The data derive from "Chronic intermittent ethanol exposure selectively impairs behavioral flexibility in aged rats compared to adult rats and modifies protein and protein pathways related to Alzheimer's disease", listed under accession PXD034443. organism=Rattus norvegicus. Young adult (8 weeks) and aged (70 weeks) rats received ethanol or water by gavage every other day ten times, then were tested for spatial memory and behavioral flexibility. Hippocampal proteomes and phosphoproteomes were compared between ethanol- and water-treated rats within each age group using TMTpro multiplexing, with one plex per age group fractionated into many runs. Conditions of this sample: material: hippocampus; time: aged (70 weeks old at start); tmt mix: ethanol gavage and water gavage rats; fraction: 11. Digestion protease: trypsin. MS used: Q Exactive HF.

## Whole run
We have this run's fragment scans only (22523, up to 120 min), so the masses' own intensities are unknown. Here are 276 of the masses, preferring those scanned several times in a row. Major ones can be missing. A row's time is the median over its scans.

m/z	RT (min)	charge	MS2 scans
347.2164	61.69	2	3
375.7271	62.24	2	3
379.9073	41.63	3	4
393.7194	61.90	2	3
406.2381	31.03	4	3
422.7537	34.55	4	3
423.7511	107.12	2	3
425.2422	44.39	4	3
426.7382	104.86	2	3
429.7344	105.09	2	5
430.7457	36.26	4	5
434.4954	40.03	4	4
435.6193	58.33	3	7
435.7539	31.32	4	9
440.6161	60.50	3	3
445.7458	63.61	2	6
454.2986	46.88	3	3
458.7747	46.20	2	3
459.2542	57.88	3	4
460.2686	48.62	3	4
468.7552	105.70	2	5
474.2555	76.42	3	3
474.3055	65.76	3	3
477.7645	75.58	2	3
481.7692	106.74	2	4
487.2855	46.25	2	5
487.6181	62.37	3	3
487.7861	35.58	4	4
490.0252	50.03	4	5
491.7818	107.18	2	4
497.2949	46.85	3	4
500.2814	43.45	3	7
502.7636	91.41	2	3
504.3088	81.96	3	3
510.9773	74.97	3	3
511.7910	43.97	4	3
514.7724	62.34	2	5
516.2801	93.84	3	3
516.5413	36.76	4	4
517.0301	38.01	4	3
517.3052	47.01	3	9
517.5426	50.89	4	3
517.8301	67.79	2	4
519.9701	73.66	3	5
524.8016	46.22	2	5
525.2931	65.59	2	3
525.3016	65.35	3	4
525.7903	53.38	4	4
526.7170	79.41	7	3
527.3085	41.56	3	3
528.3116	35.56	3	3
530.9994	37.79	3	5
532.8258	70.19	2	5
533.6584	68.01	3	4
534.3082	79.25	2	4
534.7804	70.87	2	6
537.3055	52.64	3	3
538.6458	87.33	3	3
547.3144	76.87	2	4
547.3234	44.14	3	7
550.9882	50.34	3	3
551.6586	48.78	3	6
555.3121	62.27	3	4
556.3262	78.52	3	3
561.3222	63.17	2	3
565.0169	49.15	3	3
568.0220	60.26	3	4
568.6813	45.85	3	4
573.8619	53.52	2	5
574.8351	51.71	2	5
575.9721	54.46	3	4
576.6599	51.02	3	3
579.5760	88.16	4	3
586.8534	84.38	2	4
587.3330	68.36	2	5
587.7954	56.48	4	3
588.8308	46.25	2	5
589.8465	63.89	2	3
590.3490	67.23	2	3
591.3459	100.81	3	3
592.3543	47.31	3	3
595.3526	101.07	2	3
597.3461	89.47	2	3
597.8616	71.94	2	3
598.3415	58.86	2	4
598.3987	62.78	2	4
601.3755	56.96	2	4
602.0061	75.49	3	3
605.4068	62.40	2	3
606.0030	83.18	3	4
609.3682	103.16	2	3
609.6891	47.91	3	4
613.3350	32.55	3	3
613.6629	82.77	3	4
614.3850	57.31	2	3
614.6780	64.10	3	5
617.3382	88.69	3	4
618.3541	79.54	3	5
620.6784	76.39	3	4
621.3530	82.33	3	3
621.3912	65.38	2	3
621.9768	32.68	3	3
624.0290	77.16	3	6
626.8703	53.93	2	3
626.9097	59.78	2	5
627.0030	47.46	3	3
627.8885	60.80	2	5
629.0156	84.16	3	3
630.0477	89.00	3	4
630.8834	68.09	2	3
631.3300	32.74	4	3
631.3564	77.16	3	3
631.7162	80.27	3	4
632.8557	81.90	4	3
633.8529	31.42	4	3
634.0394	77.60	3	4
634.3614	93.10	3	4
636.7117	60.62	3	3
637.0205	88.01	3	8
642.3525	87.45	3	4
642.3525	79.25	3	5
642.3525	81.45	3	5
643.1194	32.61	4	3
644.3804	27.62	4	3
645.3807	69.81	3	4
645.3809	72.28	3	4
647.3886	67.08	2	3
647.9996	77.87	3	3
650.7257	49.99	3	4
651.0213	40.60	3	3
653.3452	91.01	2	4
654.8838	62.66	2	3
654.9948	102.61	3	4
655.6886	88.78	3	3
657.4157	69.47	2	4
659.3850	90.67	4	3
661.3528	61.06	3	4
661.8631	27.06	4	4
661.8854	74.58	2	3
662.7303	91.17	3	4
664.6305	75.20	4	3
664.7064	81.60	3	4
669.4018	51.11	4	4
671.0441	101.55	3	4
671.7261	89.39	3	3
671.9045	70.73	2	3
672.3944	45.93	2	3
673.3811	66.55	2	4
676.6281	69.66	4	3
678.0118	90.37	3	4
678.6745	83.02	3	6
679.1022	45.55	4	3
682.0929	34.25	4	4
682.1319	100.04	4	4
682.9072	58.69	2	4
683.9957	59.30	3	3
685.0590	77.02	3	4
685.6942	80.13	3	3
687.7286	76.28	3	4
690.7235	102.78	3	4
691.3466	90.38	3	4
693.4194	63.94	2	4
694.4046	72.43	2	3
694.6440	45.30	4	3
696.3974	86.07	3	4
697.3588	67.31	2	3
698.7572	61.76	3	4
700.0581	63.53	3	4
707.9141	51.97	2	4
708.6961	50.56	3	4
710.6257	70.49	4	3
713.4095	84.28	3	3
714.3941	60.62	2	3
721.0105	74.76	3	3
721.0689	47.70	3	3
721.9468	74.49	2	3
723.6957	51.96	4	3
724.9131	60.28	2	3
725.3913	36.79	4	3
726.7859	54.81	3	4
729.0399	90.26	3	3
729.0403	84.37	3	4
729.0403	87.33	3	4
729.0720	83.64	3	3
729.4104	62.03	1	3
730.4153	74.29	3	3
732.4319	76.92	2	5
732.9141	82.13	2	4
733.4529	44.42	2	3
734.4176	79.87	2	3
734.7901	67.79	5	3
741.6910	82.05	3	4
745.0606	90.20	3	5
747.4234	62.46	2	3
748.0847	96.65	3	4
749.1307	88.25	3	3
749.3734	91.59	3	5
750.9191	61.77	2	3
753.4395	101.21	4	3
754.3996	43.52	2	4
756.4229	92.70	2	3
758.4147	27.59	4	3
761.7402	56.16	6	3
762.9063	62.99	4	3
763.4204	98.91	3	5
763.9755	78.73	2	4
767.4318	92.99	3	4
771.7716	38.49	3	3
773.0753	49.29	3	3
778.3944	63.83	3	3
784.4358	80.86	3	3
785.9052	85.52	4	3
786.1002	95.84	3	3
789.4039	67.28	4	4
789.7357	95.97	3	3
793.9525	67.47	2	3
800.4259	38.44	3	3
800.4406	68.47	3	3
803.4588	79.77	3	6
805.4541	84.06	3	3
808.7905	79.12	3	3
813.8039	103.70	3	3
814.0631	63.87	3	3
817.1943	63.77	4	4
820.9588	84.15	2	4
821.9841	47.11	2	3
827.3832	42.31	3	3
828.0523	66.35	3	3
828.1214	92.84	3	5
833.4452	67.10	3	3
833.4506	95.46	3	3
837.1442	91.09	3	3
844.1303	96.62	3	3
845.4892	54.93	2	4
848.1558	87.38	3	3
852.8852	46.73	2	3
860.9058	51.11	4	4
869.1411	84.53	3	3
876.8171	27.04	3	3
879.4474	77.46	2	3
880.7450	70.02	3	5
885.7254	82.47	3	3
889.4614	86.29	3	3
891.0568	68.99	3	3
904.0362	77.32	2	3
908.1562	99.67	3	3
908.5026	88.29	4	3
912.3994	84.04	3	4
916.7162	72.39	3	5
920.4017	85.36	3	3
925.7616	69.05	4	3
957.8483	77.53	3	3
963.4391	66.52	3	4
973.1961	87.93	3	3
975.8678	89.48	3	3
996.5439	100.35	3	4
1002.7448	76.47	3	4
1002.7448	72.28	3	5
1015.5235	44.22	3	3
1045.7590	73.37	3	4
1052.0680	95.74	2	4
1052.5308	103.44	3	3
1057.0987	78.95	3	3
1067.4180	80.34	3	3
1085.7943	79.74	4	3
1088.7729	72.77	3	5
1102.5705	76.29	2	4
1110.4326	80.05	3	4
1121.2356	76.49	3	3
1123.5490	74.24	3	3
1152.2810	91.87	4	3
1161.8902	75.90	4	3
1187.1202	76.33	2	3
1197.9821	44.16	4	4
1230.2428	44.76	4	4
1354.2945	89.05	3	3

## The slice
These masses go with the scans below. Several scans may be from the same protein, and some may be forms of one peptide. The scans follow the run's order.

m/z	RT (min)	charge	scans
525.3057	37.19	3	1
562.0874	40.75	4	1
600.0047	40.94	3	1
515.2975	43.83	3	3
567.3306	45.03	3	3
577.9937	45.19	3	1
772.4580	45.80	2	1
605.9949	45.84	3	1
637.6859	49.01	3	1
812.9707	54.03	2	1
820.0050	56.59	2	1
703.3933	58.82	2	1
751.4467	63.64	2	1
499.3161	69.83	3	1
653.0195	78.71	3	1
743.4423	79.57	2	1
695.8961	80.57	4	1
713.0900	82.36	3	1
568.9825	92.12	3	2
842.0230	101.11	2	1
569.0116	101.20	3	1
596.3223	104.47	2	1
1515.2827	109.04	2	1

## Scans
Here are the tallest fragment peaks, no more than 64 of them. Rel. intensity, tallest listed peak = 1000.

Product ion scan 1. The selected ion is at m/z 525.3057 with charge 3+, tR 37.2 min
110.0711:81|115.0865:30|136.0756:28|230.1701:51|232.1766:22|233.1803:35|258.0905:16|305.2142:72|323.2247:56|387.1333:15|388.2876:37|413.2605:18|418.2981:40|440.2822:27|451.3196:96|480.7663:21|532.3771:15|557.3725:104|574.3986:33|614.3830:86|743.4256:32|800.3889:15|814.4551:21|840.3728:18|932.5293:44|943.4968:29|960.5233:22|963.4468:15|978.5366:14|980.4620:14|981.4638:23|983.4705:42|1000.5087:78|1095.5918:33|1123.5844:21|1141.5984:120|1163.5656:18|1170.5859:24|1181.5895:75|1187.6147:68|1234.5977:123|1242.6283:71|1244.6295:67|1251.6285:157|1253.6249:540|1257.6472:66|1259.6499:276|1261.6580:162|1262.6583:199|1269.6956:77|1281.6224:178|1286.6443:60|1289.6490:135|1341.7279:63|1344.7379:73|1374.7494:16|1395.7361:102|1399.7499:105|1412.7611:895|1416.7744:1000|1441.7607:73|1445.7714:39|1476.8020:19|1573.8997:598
Sequence: (+304.21)-LRPC(+57.02)EYK(+304.21)
Conf.: 90%
Protein: Zinc finger protein neuro-d4 (Dpf1, P56163)
Assignments:
136.08 → imm(Y)
305.21 → whole tag
418.30 → b1
451.32 → y1
480.77 → b5++
557.37 → b2-NH3
574.40 → b2
614.38 → y2
743.43 → y3
814.46 → b4-NH3
932.53 → a5
943.50 → b5-NH3
960.52 → b5
1000.51 → y5
1095.59 → a6
1123.58 → b6
1573.90 → precursor

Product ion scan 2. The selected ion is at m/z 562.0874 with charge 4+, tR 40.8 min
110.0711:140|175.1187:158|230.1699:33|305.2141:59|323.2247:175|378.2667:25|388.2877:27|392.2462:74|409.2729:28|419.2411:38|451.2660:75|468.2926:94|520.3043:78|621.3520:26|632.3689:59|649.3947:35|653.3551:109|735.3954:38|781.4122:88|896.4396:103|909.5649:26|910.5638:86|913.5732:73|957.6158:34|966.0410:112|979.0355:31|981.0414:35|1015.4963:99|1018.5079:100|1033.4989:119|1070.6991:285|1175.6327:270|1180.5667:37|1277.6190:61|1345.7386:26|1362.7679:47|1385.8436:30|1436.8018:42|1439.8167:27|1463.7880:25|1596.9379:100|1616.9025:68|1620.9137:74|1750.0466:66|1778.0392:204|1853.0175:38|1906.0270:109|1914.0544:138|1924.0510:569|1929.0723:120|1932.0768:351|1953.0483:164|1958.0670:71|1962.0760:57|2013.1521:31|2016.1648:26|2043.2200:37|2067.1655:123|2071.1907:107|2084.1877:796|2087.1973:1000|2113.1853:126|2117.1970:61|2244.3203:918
Sequence: (+304.21)-STRPNSLDIGK(+304.21)PPVR
Conf.: 99%
Protein: DENN domain containing 4A (Dennd4a, D4A518)
Assignments:
175.12 → y1
305.21 → whole tag
392.25 → b1
451.27 → y4-NH3
468.29 → y4
632.37 → b3-NH3
649.39 → b3
957.62 → y6
1070.70 → y7
1175.63 → b8
1345.74 → b10
1385.84 → y10
1596.94 → y12
1750.05 → a11
1778.04 → b11

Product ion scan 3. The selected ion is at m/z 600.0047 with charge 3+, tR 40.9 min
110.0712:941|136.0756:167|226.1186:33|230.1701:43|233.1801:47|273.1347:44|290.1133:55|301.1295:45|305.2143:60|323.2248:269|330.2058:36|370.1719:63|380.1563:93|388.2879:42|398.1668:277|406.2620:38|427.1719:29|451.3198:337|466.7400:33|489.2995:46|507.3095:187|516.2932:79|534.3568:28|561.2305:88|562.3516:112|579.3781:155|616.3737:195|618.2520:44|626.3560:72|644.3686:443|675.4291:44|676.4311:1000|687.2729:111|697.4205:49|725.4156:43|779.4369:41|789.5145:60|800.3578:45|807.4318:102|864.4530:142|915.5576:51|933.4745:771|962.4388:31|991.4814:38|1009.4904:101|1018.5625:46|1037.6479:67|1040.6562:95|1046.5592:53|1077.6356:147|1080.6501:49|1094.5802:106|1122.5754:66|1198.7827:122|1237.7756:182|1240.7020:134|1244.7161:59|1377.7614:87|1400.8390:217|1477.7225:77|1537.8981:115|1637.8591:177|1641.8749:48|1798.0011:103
Sequence: no confident match

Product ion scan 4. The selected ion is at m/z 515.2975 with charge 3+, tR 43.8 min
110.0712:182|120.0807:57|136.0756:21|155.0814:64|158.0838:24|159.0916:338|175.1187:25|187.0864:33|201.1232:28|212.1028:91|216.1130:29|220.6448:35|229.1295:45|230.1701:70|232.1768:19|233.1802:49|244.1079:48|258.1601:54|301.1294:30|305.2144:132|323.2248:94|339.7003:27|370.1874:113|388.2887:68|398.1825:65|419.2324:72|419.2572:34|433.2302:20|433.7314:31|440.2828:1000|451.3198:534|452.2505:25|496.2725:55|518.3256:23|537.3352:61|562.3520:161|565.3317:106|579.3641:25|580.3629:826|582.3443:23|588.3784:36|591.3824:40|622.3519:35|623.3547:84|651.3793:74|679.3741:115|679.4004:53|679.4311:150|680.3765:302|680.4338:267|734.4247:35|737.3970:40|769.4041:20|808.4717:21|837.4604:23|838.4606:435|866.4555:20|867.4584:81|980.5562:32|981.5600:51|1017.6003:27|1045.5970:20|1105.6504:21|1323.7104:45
Sequence: (+304.21)-YPGGWVEK(+304.21)
Conf.: 99%
Protein: Sodium/potassium-transporting ATPase subunit alpha-2 (Atp1a2, P06686)
Assignments:
136.08 → imm(Y)
155.08 → int. PG
159.09 → imm(W)
212.10 → int. PGG
216.11 → int. GW-CO
244.11 → int. GW
301.13 → int. GGW
305.21 → whole tag
398.18 → int. PGGW
440.28 → a1
451.32 → y1
537.34 → a2
562.35 → y2-H2O
565.33 → b2
580.36 → y2
622.35 → b3
651.38 → a4
679.37 → b4
679.43 → y3

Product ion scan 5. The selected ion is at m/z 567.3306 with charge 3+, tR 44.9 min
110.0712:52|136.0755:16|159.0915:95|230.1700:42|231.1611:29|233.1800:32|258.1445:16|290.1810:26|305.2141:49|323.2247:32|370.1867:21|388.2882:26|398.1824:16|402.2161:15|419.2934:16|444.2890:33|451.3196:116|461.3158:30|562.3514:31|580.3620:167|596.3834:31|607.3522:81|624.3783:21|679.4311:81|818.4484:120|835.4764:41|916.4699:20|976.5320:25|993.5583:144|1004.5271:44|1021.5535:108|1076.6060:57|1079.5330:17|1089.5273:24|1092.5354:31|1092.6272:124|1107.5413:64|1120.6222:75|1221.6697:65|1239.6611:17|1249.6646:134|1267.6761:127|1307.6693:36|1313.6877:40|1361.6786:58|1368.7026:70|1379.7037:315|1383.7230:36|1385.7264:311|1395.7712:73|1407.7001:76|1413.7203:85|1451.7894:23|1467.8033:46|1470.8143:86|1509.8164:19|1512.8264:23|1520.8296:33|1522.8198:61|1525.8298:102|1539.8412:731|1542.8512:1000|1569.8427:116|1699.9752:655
Relative to scan 4, this peptide measures about 156.10 Da heavier. The peaks in common include scan 4's y1, y2 and y3. Shifted by that mass: scan 4's b4 to 835.48 (b5 here).
Sequence: (+304.21)-RYPGGWVEK(+304.21)
Conf.: 99%
Protein: Sodium/potassium-transporting ATPase subunit alpha-2 (Atp1a2, P06686)
Assignments:
136.08 → imm(Y)
159.09 → imm(W)
231.16 → b1++
305.21 → whole tag
398.18 → int. PGGW
451.32 → y1
461.32 → b1
562.35 → y2-H2O
580.36 → y2
596.38 → a2
607.35 → b2-NH3
624.38 → b2
679.43 → y3
818.45 → b5-NH3
835.48 → b5
993.56 → a6
1004.53 → b6-NH3
1021.55 → b6
1076.61 → y7
1092.63 → a7
1120.62 → b7
1221.67 → a8
1239.66 → y8
1249.66 → b8
1699.98 → precursor

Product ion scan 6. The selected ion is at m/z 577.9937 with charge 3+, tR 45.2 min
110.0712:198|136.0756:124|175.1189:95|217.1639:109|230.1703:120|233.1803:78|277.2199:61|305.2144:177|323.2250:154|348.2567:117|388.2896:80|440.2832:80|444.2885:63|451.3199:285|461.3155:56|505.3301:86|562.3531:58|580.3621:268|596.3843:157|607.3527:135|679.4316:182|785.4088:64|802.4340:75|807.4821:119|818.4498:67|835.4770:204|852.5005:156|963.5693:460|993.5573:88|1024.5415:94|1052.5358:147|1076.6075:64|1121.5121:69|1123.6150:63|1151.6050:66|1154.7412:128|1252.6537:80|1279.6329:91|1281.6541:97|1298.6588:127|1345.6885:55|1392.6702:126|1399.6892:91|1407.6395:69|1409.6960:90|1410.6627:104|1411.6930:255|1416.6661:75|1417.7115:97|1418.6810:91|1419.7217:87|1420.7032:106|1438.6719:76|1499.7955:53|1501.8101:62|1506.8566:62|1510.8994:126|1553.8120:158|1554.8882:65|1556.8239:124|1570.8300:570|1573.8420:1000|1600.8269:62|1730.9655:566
Relative to scan 5, this peptide measures about 31.99 Da heavier. The peaks in common include that scan's b1, b5, y1, y2 and y3. Shifted by that mass: scan 5's b8 to 1281.65.
Sequence: (+304.21)-RYPGGW(+31.99)VEK(+304.21)
Conf.: 90%
Protein: Sodium/potassium-transporting ATPase subunit alpha-2 (Atp1a2, P06686)
Assignments:
136.08 → imm(Y)
305.21 → whole tag
451.32 → y1
461.32 → b1
562.35 → y2-H2O
580.36 → y2
596.38 → a2
607.35 → b2-NH3
679.43 → y3
807.48 → a5
818.45 → b5-NH3
835.48 → b5
1281.65 → b8

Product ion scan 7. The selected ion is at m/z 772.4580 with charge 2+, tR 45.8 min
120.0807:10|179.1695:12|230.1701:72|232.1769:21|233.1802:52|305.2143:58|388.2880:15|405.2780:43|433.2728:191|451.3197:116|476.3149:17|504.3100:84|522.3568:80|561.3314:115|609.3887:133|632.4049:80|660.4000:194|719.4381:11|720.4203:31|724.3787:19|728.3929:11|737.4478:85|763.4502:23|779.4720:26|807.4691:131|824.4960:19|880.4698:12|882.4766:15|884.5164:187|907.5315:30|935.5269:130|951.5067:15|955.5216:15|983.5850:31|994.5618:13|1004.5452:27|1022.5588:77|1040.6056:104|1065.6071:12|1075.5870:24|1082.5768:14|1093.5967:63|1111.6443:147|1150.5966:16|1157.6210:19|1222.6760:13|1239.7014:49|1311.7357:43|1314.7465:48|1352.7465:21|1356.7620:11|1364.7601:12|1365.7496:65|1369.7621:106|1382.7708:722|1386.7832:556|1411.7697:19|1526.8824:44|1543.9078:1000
Sequence: (+304.21)-QAGVFQSAK(+304.21)
Conf.: 99%
Protein: Cytochrome c oxidase subunit 6C-2 (Cox6c2, P11951)
Assignments:
120.08 → imm(F)
305.21 → whole tag
405.28 → a1
433.27 → b1
451.32 → y1
476.31 → a2
504.31 → b2
522.36 → y2
561.33 → b3
609.39 → y3
632.40 → a4
660.40 → b4
719.44 → y4-H2O
720.42 → y4-NH3
737.45 → y4
763.45 → precursor-H2O++
779.47 → a5
807.47 → b5
884.52 → y5
907.53 → a6
935.53 → b6
983.59 → y6
994.56 → a7
1004.55 → b7-H2O
1022.56 → b7
1040.61 → y7
1065.61 → a8
1075.59 → b8-H2O
1093.60 → b8
1111.64 → y8
1543.91 → precursor

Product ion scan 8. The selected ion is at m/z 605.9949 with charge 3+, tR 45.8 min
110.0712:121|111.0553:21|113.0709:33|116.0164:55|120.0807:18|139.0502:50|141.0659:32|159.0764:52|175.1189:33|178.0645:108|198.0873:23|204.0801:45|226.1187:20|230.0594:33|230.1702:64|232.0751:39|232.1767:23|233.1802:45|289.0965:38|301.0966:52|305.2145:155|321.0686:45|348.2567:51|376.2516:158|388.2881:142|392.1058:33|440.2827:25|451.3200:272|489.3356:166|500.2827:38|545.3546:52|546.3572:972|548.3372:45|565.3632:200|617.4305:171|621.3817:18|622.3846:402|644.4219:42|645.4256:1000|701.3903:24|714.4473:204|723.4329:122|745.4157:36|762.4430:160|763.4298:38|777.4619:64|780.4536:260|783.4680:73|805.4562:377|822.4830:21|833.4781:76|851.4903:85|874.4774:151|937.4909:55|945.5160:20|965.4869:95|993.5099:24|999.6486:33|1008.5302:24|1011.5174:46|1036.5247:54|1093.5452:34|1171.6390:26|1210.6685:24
Sequence: (+304.21)-ALGVC(+57.02)C(+57.02)AGTGNK(+304.21)
Conf.: 99%
Protein: 26S proteasome non-ATPase regulatory subunit 1 (Psmd1, O88761)
Assignments:
141.07 → int. GT-H2O
159.08 → int. GT
204.08 → int. C(+57.02)A-CO
232.08 → int. C(+57.02)A
289.10 → int. C(+57.02)AG
305.21 → whole tag
321.07 → int. C(+57.02)C(+57.02)
348.26 → a1
376.25 → b1
392.11 → int. C(+57.02)C(+57.02)A
451.32 → y1
489.34 → b2
546.36 → b3
548.34 → y2-NH3
565.36 → y2
617.43 → a4
622.38 → y3
645.43 → b4
723.43 → y4
762.44 → y5-H2O
763.43 → y5-NH3
777.46 → a5
780.45 → y5
805.46 → b5
833.48 → y6-H2O
851.49 → y6
937.49 → a6
965.49 → b6
993.51 → y7-H2O
1008.53 → a7
1011.52 → y7
1036.52 → b7
1093.55 → b8

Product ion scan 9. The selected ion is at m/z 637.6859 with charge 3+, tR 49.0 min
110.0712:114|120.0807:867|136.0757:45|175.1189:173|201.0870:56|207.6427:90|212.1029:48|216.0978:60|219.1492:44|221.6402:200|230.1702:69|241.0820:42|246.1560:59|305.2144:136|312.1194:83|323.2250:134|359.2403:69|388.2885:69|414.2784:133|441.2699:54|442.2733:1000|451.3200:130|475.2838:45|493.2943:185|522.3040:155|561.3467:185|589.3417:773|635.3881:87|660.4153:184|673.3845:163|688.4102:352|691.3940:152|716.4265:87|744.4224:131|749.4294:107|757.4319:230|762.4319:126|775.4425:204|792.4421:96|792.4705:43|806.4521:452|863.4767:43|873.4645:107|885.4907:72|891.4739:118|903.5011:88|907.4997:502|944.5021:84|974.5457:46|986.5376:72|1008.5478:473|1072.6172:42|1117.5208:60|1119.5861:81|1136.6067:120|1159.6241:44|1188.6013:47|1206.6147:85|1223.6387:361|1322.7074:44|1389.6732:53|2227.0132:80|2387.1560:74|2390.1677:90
Sequence: (+304.21)-HFVSQTTGNLYIAR
Conf.: 99%
Protein: Contactin-2 (Cntn2, P22063)
Assignments:
110.07 → imm(H)
120.08 → imm(F)
136.08 → imm(Y)
175.12 → y1
216.10 → int. SQ
221.64 → b1++
246.16 → y2
305.21 → whole tag
359.24 → y3
414.28 → a1
442.27 → b1
522.30 → y4
561.35 → a2
589.34 → b2
635.39 → y5
660.42 → a3
688.41 → b3
749.43 → y6
757.43 → b4-H2O
775.44 → b4
806.45 → y7
885.49 → b5-H2O
903.50 → b5
907.50 → y8
986.54 → b6-H2O
1008.55 → y9
1119.59 → y10-NH3
1136.61 → y10
1206.61 → y11-NH3
1223.64 → y11
1322.71 → y12

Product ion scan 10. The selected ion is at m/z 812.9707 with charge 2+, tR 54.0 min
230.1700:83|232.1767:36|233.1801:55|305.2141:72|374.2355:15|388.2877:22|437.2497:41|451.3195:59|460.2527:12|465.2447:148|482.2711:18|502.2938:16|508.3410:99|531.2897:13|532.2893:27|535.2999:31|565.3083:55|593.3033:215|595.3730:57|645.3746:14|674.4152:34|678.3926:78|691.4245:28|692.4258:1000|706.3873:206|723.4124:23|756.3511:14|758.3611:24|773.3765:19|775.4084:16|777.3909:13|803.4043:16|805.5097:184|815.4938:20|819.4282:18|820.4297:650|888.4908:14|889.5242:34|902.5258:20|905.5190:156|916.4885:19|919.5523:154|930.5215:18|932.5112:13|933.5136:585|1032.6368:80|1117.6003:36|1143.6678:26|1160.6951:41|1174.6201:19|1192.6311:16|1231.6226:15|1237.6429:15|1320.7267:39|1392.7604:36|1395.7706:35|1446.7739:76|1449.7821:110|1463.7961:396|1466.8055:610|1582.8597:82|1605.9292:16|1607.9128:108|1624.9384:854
Sequence: (+304.21)-C(+57.02)QLNLPSGK(+304.21)
Conf.: 99%
Protein: Sodium/potassium-transporting ATPase subunit alpha-2 (Atp1a2, P06686)
Assignments:
305.21 → whole tag
437.25 → a1
451.32 → y1
465.24 → b1
508.34 → y2
565.31 → a2
593.30 → b2
595.37 → y3
674.42 → y4-H2O
678.39 → a3
692.43 → y4
706.39 → b3
803.40 → b4-NH3
805.51 → y5
820.43 → b4
902.53 → y6-NH3
905.52 → a5
916.49 → b5-NH3
919.55 → y6
933.51 → b5
1032.64 → y7
1117.60 → b7
1143.67 → y8-NH3
1160.70 → y8
1174.62 → b8
1624.94 → precursor

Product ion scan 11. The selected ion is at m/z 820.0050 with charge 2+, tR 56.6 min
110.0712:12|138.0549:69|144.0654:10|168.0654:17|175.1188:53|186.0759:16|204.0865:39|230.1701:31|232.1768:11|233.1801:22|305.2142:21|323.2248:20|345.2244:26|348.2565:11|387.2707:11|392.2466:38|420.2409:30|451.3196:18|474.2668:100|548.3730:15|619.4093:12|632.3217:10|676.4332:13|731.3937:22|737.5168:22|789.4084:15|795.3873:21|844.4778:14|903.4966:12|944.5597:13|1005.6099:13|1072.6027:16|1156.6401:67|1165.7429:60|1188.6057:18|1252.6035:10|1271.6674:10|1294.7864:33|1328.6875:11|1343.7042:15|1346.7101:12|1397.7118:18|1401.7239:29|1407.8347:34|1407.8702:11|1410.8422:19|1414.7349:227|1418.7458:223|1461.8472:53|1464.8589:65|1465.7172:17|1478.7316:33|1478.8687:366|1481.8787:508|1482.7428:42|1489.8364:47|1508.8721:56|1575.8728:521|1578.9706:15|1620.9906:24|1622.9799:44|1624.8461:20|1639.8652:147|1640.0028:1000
Sequence: (+304.21)-K(+304.21)LSLDELGR
Conf.: 85%
Protein: Sodium/potassium-transporting ATPase subunit alpha-2 (Atp1a2, P06686)
Assignments:
175.12 → y1
305.21 → whole tag
345.22 → y3
474.27 → y4
737.52 → b1
789.41 → y7
1165.74 → b5
1294.79 → b6
1407.87 → b7

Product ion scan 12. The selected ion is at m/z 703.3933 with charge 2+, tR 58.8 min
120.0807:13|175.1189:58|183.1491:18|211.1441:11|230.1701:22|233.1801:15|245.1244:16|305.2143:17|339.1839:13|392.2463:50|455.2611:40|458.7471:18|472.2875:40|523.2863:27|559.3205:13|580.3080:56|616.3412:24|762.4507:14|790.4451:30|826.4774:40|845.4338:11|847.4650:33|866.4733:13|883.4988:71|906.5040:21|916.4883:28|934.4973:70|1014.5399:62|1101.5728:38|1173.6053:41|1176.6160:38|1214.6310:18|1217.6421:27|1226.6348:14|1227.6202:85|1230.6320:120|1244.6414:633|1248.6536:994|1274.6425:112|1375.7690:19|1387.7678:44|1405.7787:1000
Sequence: (+304.21)-SMGPLGSPLSR
Conf.: 99%
Protein: Phosphoenolpyruvate carboxykinase [GTP], mitochondrial (Pck2, F1LQJ7)
Assignments:
175.12 → y1
245.12 → y2-NH3
305.21 → whole tag
392.25 → b1
455.26 → y4-NH3
472.29 → y4
523.29 → b2
559.32 → y5
580.31 → b3
616.34 → y6
762.45 → a5
790.45 → b5
826.48 → y8
847.47 → b6
866.47 → y9-NH3
883.50 → y9
906.50 → a7
916.49 → b7-H2O
934.50 → b7
1014.54 → y10
1405.78 → precursor

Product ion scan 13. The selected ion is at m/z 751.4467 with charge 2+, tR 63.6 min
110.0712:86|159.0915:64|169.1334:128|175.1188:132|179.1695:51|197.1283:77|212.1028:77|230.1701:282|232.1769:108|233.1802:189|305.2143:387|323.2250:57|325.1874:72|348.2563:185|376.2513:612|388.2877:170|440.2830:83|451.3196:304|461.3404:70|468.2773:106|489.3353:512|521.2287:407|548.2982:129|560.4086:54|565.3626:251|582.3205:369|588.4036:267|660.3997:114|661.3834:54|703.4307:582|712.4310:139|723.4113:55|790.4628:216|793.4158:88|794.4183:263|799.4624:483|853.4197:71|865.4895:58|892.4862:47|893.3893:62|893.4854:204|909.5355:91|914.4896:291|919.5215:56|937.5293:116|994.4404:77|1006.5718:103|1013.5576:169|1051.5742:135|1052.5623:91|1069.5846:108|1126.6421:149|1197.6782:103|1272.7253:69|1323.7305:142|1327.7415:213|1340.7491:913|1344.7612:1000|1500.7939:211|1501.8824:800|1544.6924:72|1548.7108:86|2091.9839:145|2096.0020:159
Sequence: (+304.21)-ALVDSFNK(+304.21)
Conf.: 99%
Protein: Protein disulfide isomerase Creld1 (Creld1, Q4V7F2)
Assignments:
305.21 → whole tag
348.26 → a1
376.25 → b1
451.32 → y1
461.34 → a2
489.34 → b2
560.41 → a3
565.36 → y2
588.40 → b3
703.43 → b4
712.43 → y3
790.46 → b5
799.46 → y4
909.54 → a6
914.49 → y5
919.52 → b6-H2O
937.53 → b6
1013.56 → y6
1051.57 → b7
1126.64 → y7
1501.88 → precursor

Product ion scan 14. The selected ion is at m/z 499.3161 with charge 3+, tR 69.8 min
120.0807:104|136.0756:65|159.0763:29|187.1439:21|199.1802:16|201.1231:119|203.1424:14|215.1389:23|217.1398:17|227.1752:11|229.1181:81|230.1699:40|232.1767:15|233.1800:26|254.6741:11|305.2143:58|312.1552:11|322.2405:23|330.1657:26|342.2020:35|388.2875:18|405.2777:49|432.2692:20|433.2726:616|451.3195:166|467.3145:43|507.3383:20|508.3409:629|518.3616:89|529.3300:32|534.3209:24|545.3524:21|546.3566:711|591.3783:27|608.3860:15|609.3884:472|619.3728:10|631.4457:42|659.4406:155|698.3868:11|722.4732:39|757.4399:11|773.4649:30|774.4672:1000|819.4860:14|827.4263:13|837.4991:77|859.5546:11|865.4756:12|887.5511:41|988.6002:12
Sequence: (+304.21)-QLIDITGK(+304.21)
Conf.: 99%
Protein: Ubiquitin associated protein 2-like (Ubap2l, A0A8I5ZUK2)
Assignments:
159.08 → int. TG
187.14 → int. IT-CO
199.18 → int. LI-CO
201.12 → int. ID-CO
215.14 → int. IT
227.18 → int. LI
229.12 → int. ID
254.67 → y2++
305.21 → whole tag
312.16 → int. DIT-H2O
330.17 → int. DIT
342.20 → int. LID
405.28 → a1
433.27 → b1
451.32 → y1
508.34 → y2
518.36 → a2
529.33 → b2-NH3
546.36 → b2
591.38 → y3-H2O
609.39 → y3
631.45 → a3
659.44 → b3
722.47 → y4
757.44 → b4-NH3
774.47 → b4
819.49 → y5-H2O
837.50 → y5
859.55 → a5
887.55 → b5
988.60 → b6

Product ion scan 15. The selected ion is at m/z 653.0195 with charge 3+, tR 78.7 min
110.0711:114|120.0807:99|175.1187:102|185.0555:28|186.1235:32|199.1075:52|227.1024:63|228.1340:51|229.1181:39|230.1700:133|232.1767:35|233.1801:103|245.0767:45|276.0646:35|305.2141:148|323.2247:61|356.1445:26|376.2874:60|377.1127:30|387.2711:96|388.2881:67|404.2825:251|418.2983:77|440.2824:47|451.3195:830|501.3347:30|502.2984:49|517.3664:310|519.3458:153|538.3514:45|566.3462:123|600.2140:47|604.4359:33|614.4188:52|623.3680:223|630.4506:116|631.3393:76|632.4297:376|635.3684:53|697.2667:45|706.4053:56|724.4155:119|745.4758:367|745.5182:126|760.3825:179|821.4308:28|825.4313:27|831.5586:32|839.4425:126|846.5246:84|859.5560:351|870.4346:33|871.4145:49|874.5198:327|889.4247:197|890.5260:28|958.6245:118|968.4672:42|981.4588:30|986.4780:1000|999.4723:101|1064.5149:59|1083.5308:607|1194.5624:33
Sequence: (+304.21)-VLLDEPPEEEDVLR
Conf.: 99%
Protein: Testis development-related protein (Tdrp, Q498E2)
Assignments:
175.12 → y1
199.11 → int. EP-CO
227.10 → int. EP
229.12 → int. LD
245.08 → int. DE
305.21 → whole tag
356.14 → int. PEE
376.29 → a1
387.27 → y3
404.28 → b1
502.30 → y4
517.37 → b2
600.21 → int. PEEED
630.45 → b3
631.34 → y5
697.27 → int. PPEEED
745.48 → b4
760.38 → y6
846.52 → a5
871.41 → y7-H2O
874.52 → b5
889.42 → y7
968.47 → y8-H2O
986.48 → y8
1083.53 → y9
1194.56 → y10-H2O

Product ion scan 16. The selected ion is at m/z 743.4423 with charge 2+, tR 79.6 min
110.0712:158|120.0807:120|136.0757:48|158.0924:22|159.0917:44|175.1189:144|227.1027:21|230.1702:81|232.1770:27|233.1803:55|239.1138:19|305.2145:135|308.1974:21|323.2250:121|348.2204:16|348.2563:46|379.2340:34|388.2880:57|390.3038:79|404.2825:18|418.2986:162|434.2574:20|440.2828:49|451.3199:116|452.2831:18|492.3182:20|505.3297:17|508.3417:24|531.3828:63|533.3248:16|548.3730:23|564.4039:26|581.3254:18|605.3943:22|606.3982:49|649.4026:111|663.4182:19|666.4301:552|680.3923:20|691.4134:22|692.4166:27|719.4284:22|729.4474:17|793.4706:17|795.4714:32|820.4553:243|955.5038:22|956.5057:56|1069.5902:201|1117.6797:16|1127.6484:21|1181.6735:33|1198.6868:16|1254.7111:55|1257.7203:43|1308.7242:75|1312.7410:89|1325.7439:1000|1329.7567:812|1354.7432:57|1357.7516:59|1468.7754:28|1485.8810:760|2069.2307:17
Sequence: (+304.21)-ILC(+57.02)EPPLALR
Conf.: 99%
Protein: CST complex subunit CTC1 (Ctc1, A0A8I6AE77)
Assignments:
158.09 → y1-NH3
175.12 → y1
305.21 → whole tag
308.20 → int. PPL
379.23 → int. PPLA
390.30 → a1
418.30 → b1
492.32 → int. PPLAL
531.38 → b2
649.40 → y6-NH3
663.42 → a3
666.43 → y6
691.41 → b3
795.47 → y7
820.46 → b4
955.50 → y8
1127.65 → b7
1198.69 → b8
1485.88 → precursor

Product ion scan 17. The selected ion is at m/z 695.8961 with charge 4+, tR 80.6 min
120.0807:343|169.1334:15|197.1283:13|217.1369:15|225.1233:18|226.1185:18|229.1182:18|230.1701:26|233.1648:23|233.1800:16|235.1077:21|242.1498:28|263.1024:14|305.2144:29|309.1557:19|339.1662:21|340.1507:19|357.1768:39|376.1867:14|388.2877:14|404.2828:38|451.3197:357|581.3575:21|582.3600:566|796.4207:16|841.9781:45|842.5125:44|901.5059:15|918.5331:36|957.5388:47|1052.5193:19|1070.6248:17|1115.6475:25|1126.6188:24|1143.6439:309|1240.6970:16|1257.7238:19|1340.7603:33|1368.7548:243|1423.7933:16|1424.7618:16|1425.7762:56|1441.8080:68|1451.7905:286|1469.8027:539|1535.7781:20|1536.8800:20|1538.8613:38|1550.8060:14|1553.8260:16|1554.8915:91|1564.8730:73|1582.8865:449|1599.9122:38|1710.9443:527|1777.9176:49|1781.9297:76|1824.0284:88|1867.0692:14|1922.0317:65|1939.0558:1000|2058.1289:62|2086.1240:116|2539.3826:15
Sequence: (+304.21)-VQTERPQPQTLQLDFLMK(+304.21)
Conf.: 99%
Protein: Dynactin subunit 6 (Dctn6, A0A8I5Y4I3)
Assignments:
120.08 → imm(F)
226.12 → int. PQ
229.12 → int. LD
235.11 → int. DF-CO
242.15 → int. LQ
263.10 → int. DF
305.21 → whole tag
357.18 → int. QLD
376.19 → int. LDF
404.28 → b1
451.32 → y1
582.36 → y2
842.51 → y4
901.51 → b5-NH3
918.53 → b5
957.54 → y5
1070.62 → y6
1115.65 → a7
1126.62 → b7-NH3
1143.64 → b7
1240.70 → b8
1340.76 → a9
1368.75 → b9
1441.81 → a10
1451.79 → b10-H2O
1469.80 → b10
1554.89 → a11
1564.87 → b11-H2O
1582.89 → b11
1710.94 → b12
1824.03 → b13
1922.03 → b14-NH3
1939.06 → b14
2058.13 → a15
2086.12 → b15

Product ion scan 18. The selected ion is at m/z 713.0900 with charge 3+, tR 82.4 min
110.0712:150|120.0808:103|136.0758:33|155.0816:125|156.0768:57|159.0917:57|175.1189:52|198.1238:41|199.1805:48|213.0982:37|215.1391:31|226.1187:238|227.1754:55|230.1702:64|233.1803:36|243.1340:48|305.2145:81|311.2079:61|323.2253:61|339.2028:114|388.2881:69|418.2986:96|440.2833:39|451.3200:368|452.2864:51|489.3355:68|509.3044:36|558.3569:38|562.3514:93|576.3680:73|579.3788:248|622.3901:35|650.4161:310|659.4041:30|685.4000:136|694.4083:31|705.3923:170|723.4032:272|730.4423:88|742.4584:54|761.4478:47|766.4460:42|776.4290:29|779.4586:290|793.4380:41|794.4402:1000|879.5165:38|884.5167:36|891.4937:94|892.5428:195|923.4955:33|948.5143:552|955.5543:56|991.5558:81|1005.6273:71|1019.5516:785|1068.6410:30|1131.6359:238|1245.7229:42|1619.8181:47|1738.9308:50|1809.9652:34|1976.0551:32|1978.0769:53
Sequence: (+304.21)-IASM(+15.99)APGALLLEAQK(+304.21)
Conf.: 99%
Protein: Vacuolar protein sorting-associated protein 16 homolog (Vps16, A6HQ90)
Assignments:
155.08 → int. PG
199.18 → int. LL-CO
215.14 → int. LE-CO
226.12 → int. APG
227.18 → int. LL
243.13 → int. LE
305.21 → whole tag
339.20 → int. PGAL
418.30 → b1
451.32 → y1
452.29 → int. PGALL
489.34 → b2
558.36 → b3-H2O
562.35 → y2-NH3
576.37 → b3
579.38 → y2
650.42 → y3
659.40 → b4-CH4SO
705.39 → b4-H2O
723.40 → b4
730.44 → b5-CH4SO
761.45 → y4-H2O
766.45 → a5
776.43 → b5-H2O
779.46 → y4
794.44 → b5
884.52 → b7-CH4SO
891.49 → b6
892.54 → y5
948.51 → b7
955.55 → b8-CH4SO
991.56 → a8
1005.63 → y6
1019.55 → b8
1068.64 → b9-CH4SO
1245.72 → b10
Likely interfering peptide: (+304.21)-GFLWDEGFHQLVVQR (3+), giving y1 175.12, b2 509.30, b3 622.39, y6 742.46, y7 879.52, b5 923.50

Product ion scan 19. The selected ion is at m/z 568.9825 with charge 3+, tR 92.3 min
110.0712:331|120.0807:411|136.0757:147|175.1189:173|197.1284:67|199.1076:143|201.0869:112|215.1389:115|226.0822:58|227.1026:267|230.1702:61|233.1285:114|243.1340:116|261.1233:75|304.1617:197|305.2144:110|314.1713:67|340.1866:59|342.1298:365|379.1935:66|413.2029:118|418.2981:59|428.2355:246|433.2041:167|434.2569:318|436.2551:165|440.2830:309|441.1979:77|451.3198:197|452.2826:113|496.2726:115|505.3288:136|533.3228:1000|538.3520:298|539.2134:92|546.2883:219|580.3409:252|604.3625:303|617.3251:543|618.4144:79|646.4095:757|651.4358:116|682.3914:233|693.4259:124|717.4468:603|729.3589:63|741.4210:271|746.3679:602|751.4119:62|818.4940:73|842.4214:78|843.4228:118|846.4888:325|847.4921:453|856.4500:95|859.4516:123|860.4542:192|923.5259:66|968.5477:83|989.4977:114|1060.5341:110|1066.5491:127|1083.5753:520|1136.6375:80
Sequence: (+304.21)-EVLAELEALEER
Conf.: 99%
Protein: Phosphoenolpyruvate carboxykinase [GTP], mitochondrial (Pck2, F1LQJ7)
Assignments:
175.12 → y1
201.09 → int. AE
215.14 → int. EL-CO
243.13 → int. EL
304.16 → y2
305.21 → whole tag
314.17 → int. LAE
433.20 → y3
434.26 → b1
505.33 → a2
533.32 → b2
546.29 → y4
617.33 → y5
618.41 → a3
646.41 → b3
717.45 → b4
746.37 → y6
818.49 → a5
842.42 → y7-NH3
846.49 → b5
859.45 → y7

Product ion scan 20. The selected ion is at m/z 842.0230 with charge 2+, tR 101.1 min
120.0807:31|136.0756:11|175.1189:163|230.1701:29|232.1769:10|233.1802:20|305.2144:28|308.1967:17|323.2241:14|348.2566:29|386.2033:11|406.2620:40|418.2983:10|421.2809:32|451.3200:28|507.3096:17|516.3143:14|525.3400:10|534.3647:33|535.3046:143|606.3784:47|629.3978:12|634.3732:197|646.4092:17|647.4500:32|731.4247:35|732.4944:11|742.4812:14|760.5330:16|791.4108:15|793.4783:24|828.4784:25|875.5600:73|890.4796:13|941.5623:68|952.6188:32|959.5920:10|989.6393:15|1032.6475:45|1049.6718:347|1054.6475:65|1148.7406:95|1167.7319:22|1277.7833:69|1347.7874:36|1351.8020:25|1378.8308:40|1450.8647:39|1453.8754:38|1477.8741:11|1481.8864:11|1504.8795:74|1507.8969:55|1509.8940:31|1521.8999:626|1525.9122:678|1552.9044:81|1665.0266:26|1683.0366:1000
Sequence: (+304.21)-TEVPPLLLILDR
Conf.: 99%
Protein: Vacuolar protein sorting-associated protein 45 (Vps45, O08700)
Assignments:
175.12 → y1
305.21 → whole tag
308.20 → int. PPL
386.20 → y3-NH3
406.26 → b1
421.28 → int. PPLL
507.31 → a2
516.31 → y4
525.34 → y9++
534.36 → int. PPLLL
535.30 → b2
606.38 → a3
629.40 → y5
634.37 → b3
647.45 → int. PPLLLI
731.42 → b4
742.48 → y6
828.48 → b5
941.56 → b6
952.62 → y8
1032.65 → y9-NH3
1049.67 → y9
1054.65 → b7
1148.74 → y10
1167.73 → b8
1277.78 → y11
1683.04 → precursor

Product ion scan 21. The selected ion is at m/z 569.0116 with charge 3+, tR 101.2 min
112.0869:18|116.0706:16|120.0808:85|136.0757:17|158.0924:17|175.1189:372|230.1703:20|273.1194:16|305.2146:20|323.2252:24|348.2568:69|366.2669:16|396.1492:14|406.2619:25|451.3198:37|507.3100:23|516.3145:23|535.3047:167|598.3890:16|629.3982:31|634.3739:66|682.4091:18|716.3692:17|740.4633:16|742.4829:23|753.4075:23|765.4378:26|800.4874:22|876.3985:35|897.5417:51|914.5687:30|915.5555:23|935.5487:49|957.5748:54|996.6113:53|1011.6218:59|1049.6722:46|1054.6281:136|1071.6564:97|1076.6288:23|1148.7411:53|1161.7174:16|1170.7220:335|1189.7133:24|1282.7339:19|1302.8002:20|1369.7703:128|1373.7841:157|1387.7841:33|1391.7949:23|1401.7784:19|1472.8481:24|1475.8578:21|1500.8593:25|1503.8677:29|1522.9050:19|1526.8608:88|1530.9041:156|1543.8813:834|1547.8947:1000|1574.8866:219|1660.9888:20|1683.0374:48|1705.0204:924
Sequence: unidentified

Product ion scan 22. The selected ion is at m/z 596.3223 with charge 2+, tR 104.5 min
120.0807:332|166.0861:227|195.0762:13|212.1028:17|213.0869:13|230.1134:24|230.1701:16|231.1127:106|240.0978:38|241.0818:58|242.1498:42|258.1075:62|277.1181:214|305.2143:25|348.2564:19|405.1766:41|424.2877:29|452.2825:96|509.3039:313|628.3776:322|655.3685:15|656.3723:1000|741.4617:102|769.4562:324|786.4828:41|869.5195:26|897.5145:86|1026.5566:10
Sequence: (+304.21)-FGFLQEF
Conf.: 99%
Protein: Contactin-2 (Cntn2, P22063)
Assignments:
120.08 → imm(F)
166.09 → y1
230.11 → int. QE-CO
240.10 → int. QE-H2O
242.15 → int. LQ
258.11 → int. QE
277.12 → y2-H2O
305.21 → whole tag
405.18 → y3-H2O
424.29 → a1
452.28 → b1
509.30 → b2
628.38 → a3
656.37 → b3
741.46 → a4
769.46 → b4
869.52 → a5
897.51 → b5
1026.56 → b6

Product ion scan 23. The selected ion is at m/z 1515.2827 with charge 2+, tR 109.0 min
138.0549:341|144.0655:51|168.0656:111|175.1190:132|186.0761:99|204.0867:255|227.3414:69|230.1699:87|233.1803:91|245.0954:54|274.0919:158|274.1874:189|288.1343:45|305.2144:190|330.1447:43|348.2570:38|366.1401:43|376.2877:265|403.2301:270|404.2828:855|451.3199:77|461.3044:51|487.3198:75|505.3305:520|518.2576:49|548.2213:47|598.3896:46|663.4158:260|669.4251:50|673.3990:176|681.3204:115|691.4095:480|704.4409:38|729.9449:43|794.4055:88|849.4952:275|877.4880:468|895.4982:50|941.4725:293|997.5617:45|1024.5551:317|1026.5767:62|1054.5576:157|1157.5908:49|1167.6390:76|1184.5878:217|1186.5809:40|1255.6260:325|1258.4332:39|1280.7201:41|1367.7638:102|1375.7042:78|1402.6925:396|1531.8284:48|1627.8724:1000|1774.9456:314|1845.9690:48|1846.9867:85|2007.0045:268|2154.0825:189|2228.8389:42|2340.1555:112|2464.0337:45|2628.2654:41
Sequence: (+304.21)-VTWWFC(+57.02)AFPYSLLIFIYDEVR
Conf.: 99%
Protein: Sodium/potassium-transporting ATPase subunit alpha-2 (Atp1a2, P06686)
Assignments:
175.12 → y1
274.19 → y2
288.13 → int. TW
305.21 → whole tag
376.29 → a1
403.23 → y3
404.28 → b1
487.32 → b2-H2O
505.33 → b2
518.26 → y4
663.42 → a3
673.40 → b3-H2O
681.32 → y5
691.41 → b3
794.41 → y6
849.50 → a4
877.49 → b4
941.47 → y7
1024.56 → b5
1054.56 → y8
1167.64 → y9
1184.59 → b6
1255.63 → b7
1280.72 → y10
1367.76 → y11
1402.69 → b8
1627.87 → y13
1774.95 → y14
1845.97 → y15
1846.99 → y15 M+1

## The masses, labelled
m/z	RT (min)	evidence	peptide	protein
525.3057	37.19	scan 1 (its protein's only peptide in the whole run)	(+304.21)-LRPC(+57.02)EYK(+304.21)	Dpf1 (rests on one peptide)
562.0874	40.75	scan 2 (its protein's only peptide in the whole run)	(+304.21)-STRPNSLDIGK(+304.21)PPVR	Dennd4a (rests on one peptide)
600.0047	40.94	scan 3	no label	-
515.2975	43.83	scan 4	(+304.21)-YPGGWVEK(+304.21)	Atp1a2
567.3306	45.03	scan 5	(+304.21)-RYPGGWVEK(+304.21)	Atp1a2
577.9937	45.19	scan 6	(+304.21)-RYPGGW(+31.99)VEK(+304.21)	Atp1a2
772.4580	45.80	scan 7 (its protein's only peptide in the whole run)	(+304.21)-QAGVFQSAK(+304.21)	Cox6c2 (rests on one peptide)
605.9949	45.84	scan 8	(+304.21)-ALGVC(+57.02)C(+57.02)AGTGNK(+304.21)	Psmd1
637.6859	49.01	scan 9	(+304.21)-HFVSQTTGNLYIAR	Cntn2
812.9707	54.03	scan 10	(+304.21)-C(+57.02)QLNLPSGK(+304.21)	Atp1a2
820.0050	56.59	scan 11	(+304.21)-K(+304.21)LSLDELGR	Atp1a2
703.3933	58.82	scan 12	(+304.21)-SMGPLGSPLSR	Pck2
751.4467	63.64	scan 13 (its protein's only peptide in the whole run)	(+304.21)-ALVDSFNK(+304.21)	Creld1 (rests on one peptide)
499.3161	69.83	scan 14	(+304.21)-QLIDITGK(+304.21)	Ubap2l
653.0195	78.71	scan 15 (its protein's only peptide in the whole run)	(+304.21)-VLLDEPPEEEDVLR	Tdrp (rests on one peptide)
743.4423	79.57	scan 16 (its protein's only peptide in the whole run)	(+304.21)-ILC(+57.02)EPPLALR	Ctc1 (rests on one peptide)
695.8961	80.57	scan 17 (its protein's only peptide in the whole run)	(+304.21)-VQTERPQPQTLQLDFLMK(+304.21)	Dctn6 (rests on one peptide)
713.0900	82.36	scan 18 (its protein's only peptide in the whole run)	(+304.21)-IASM(+15.99)APGALLLEAQK(+304.21)	Vps16 (rests on one peptide)
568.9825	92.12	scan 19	(+304.21)-EVLAELEALEER	Pck2
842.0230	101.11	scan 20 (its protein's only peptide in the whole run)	(+304.21)-TEVPPLLLILDR	Vps45 (rests on one peptide)
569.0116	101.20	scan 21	no label	-
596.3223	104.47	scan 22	(+304.21)-FGFLQEF	Cntn2
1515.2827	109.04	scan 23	(+304.21)-VTWWFC(+57.02)AFPYSLLIFIYDEVR	Atp1a2

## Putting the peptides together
- Scans 4, 5, 6, 10, 11 and 23: 5 peptides of Sodium/potassium-transporting ATPase subunit alpha-2 (Atp1a2, P06686). These scans cover residues 43-51, 553-561, 982-1002 and 1008-1016 of its 1020 residues.
- Scans 9 and 22: 2 peptides of Contactin-2 (Cntn2, P22063). These scans cover residues 131-137 and 185-198 of its 1040 residues.
- Scans 12 and 19: 2 peptides of Phosphoenolpyruvate carboxykinase [GTP], mitochondrial (Pck2, F1LQJ7). These scans cover residues 190-200 and 652-663 of its 667 residues.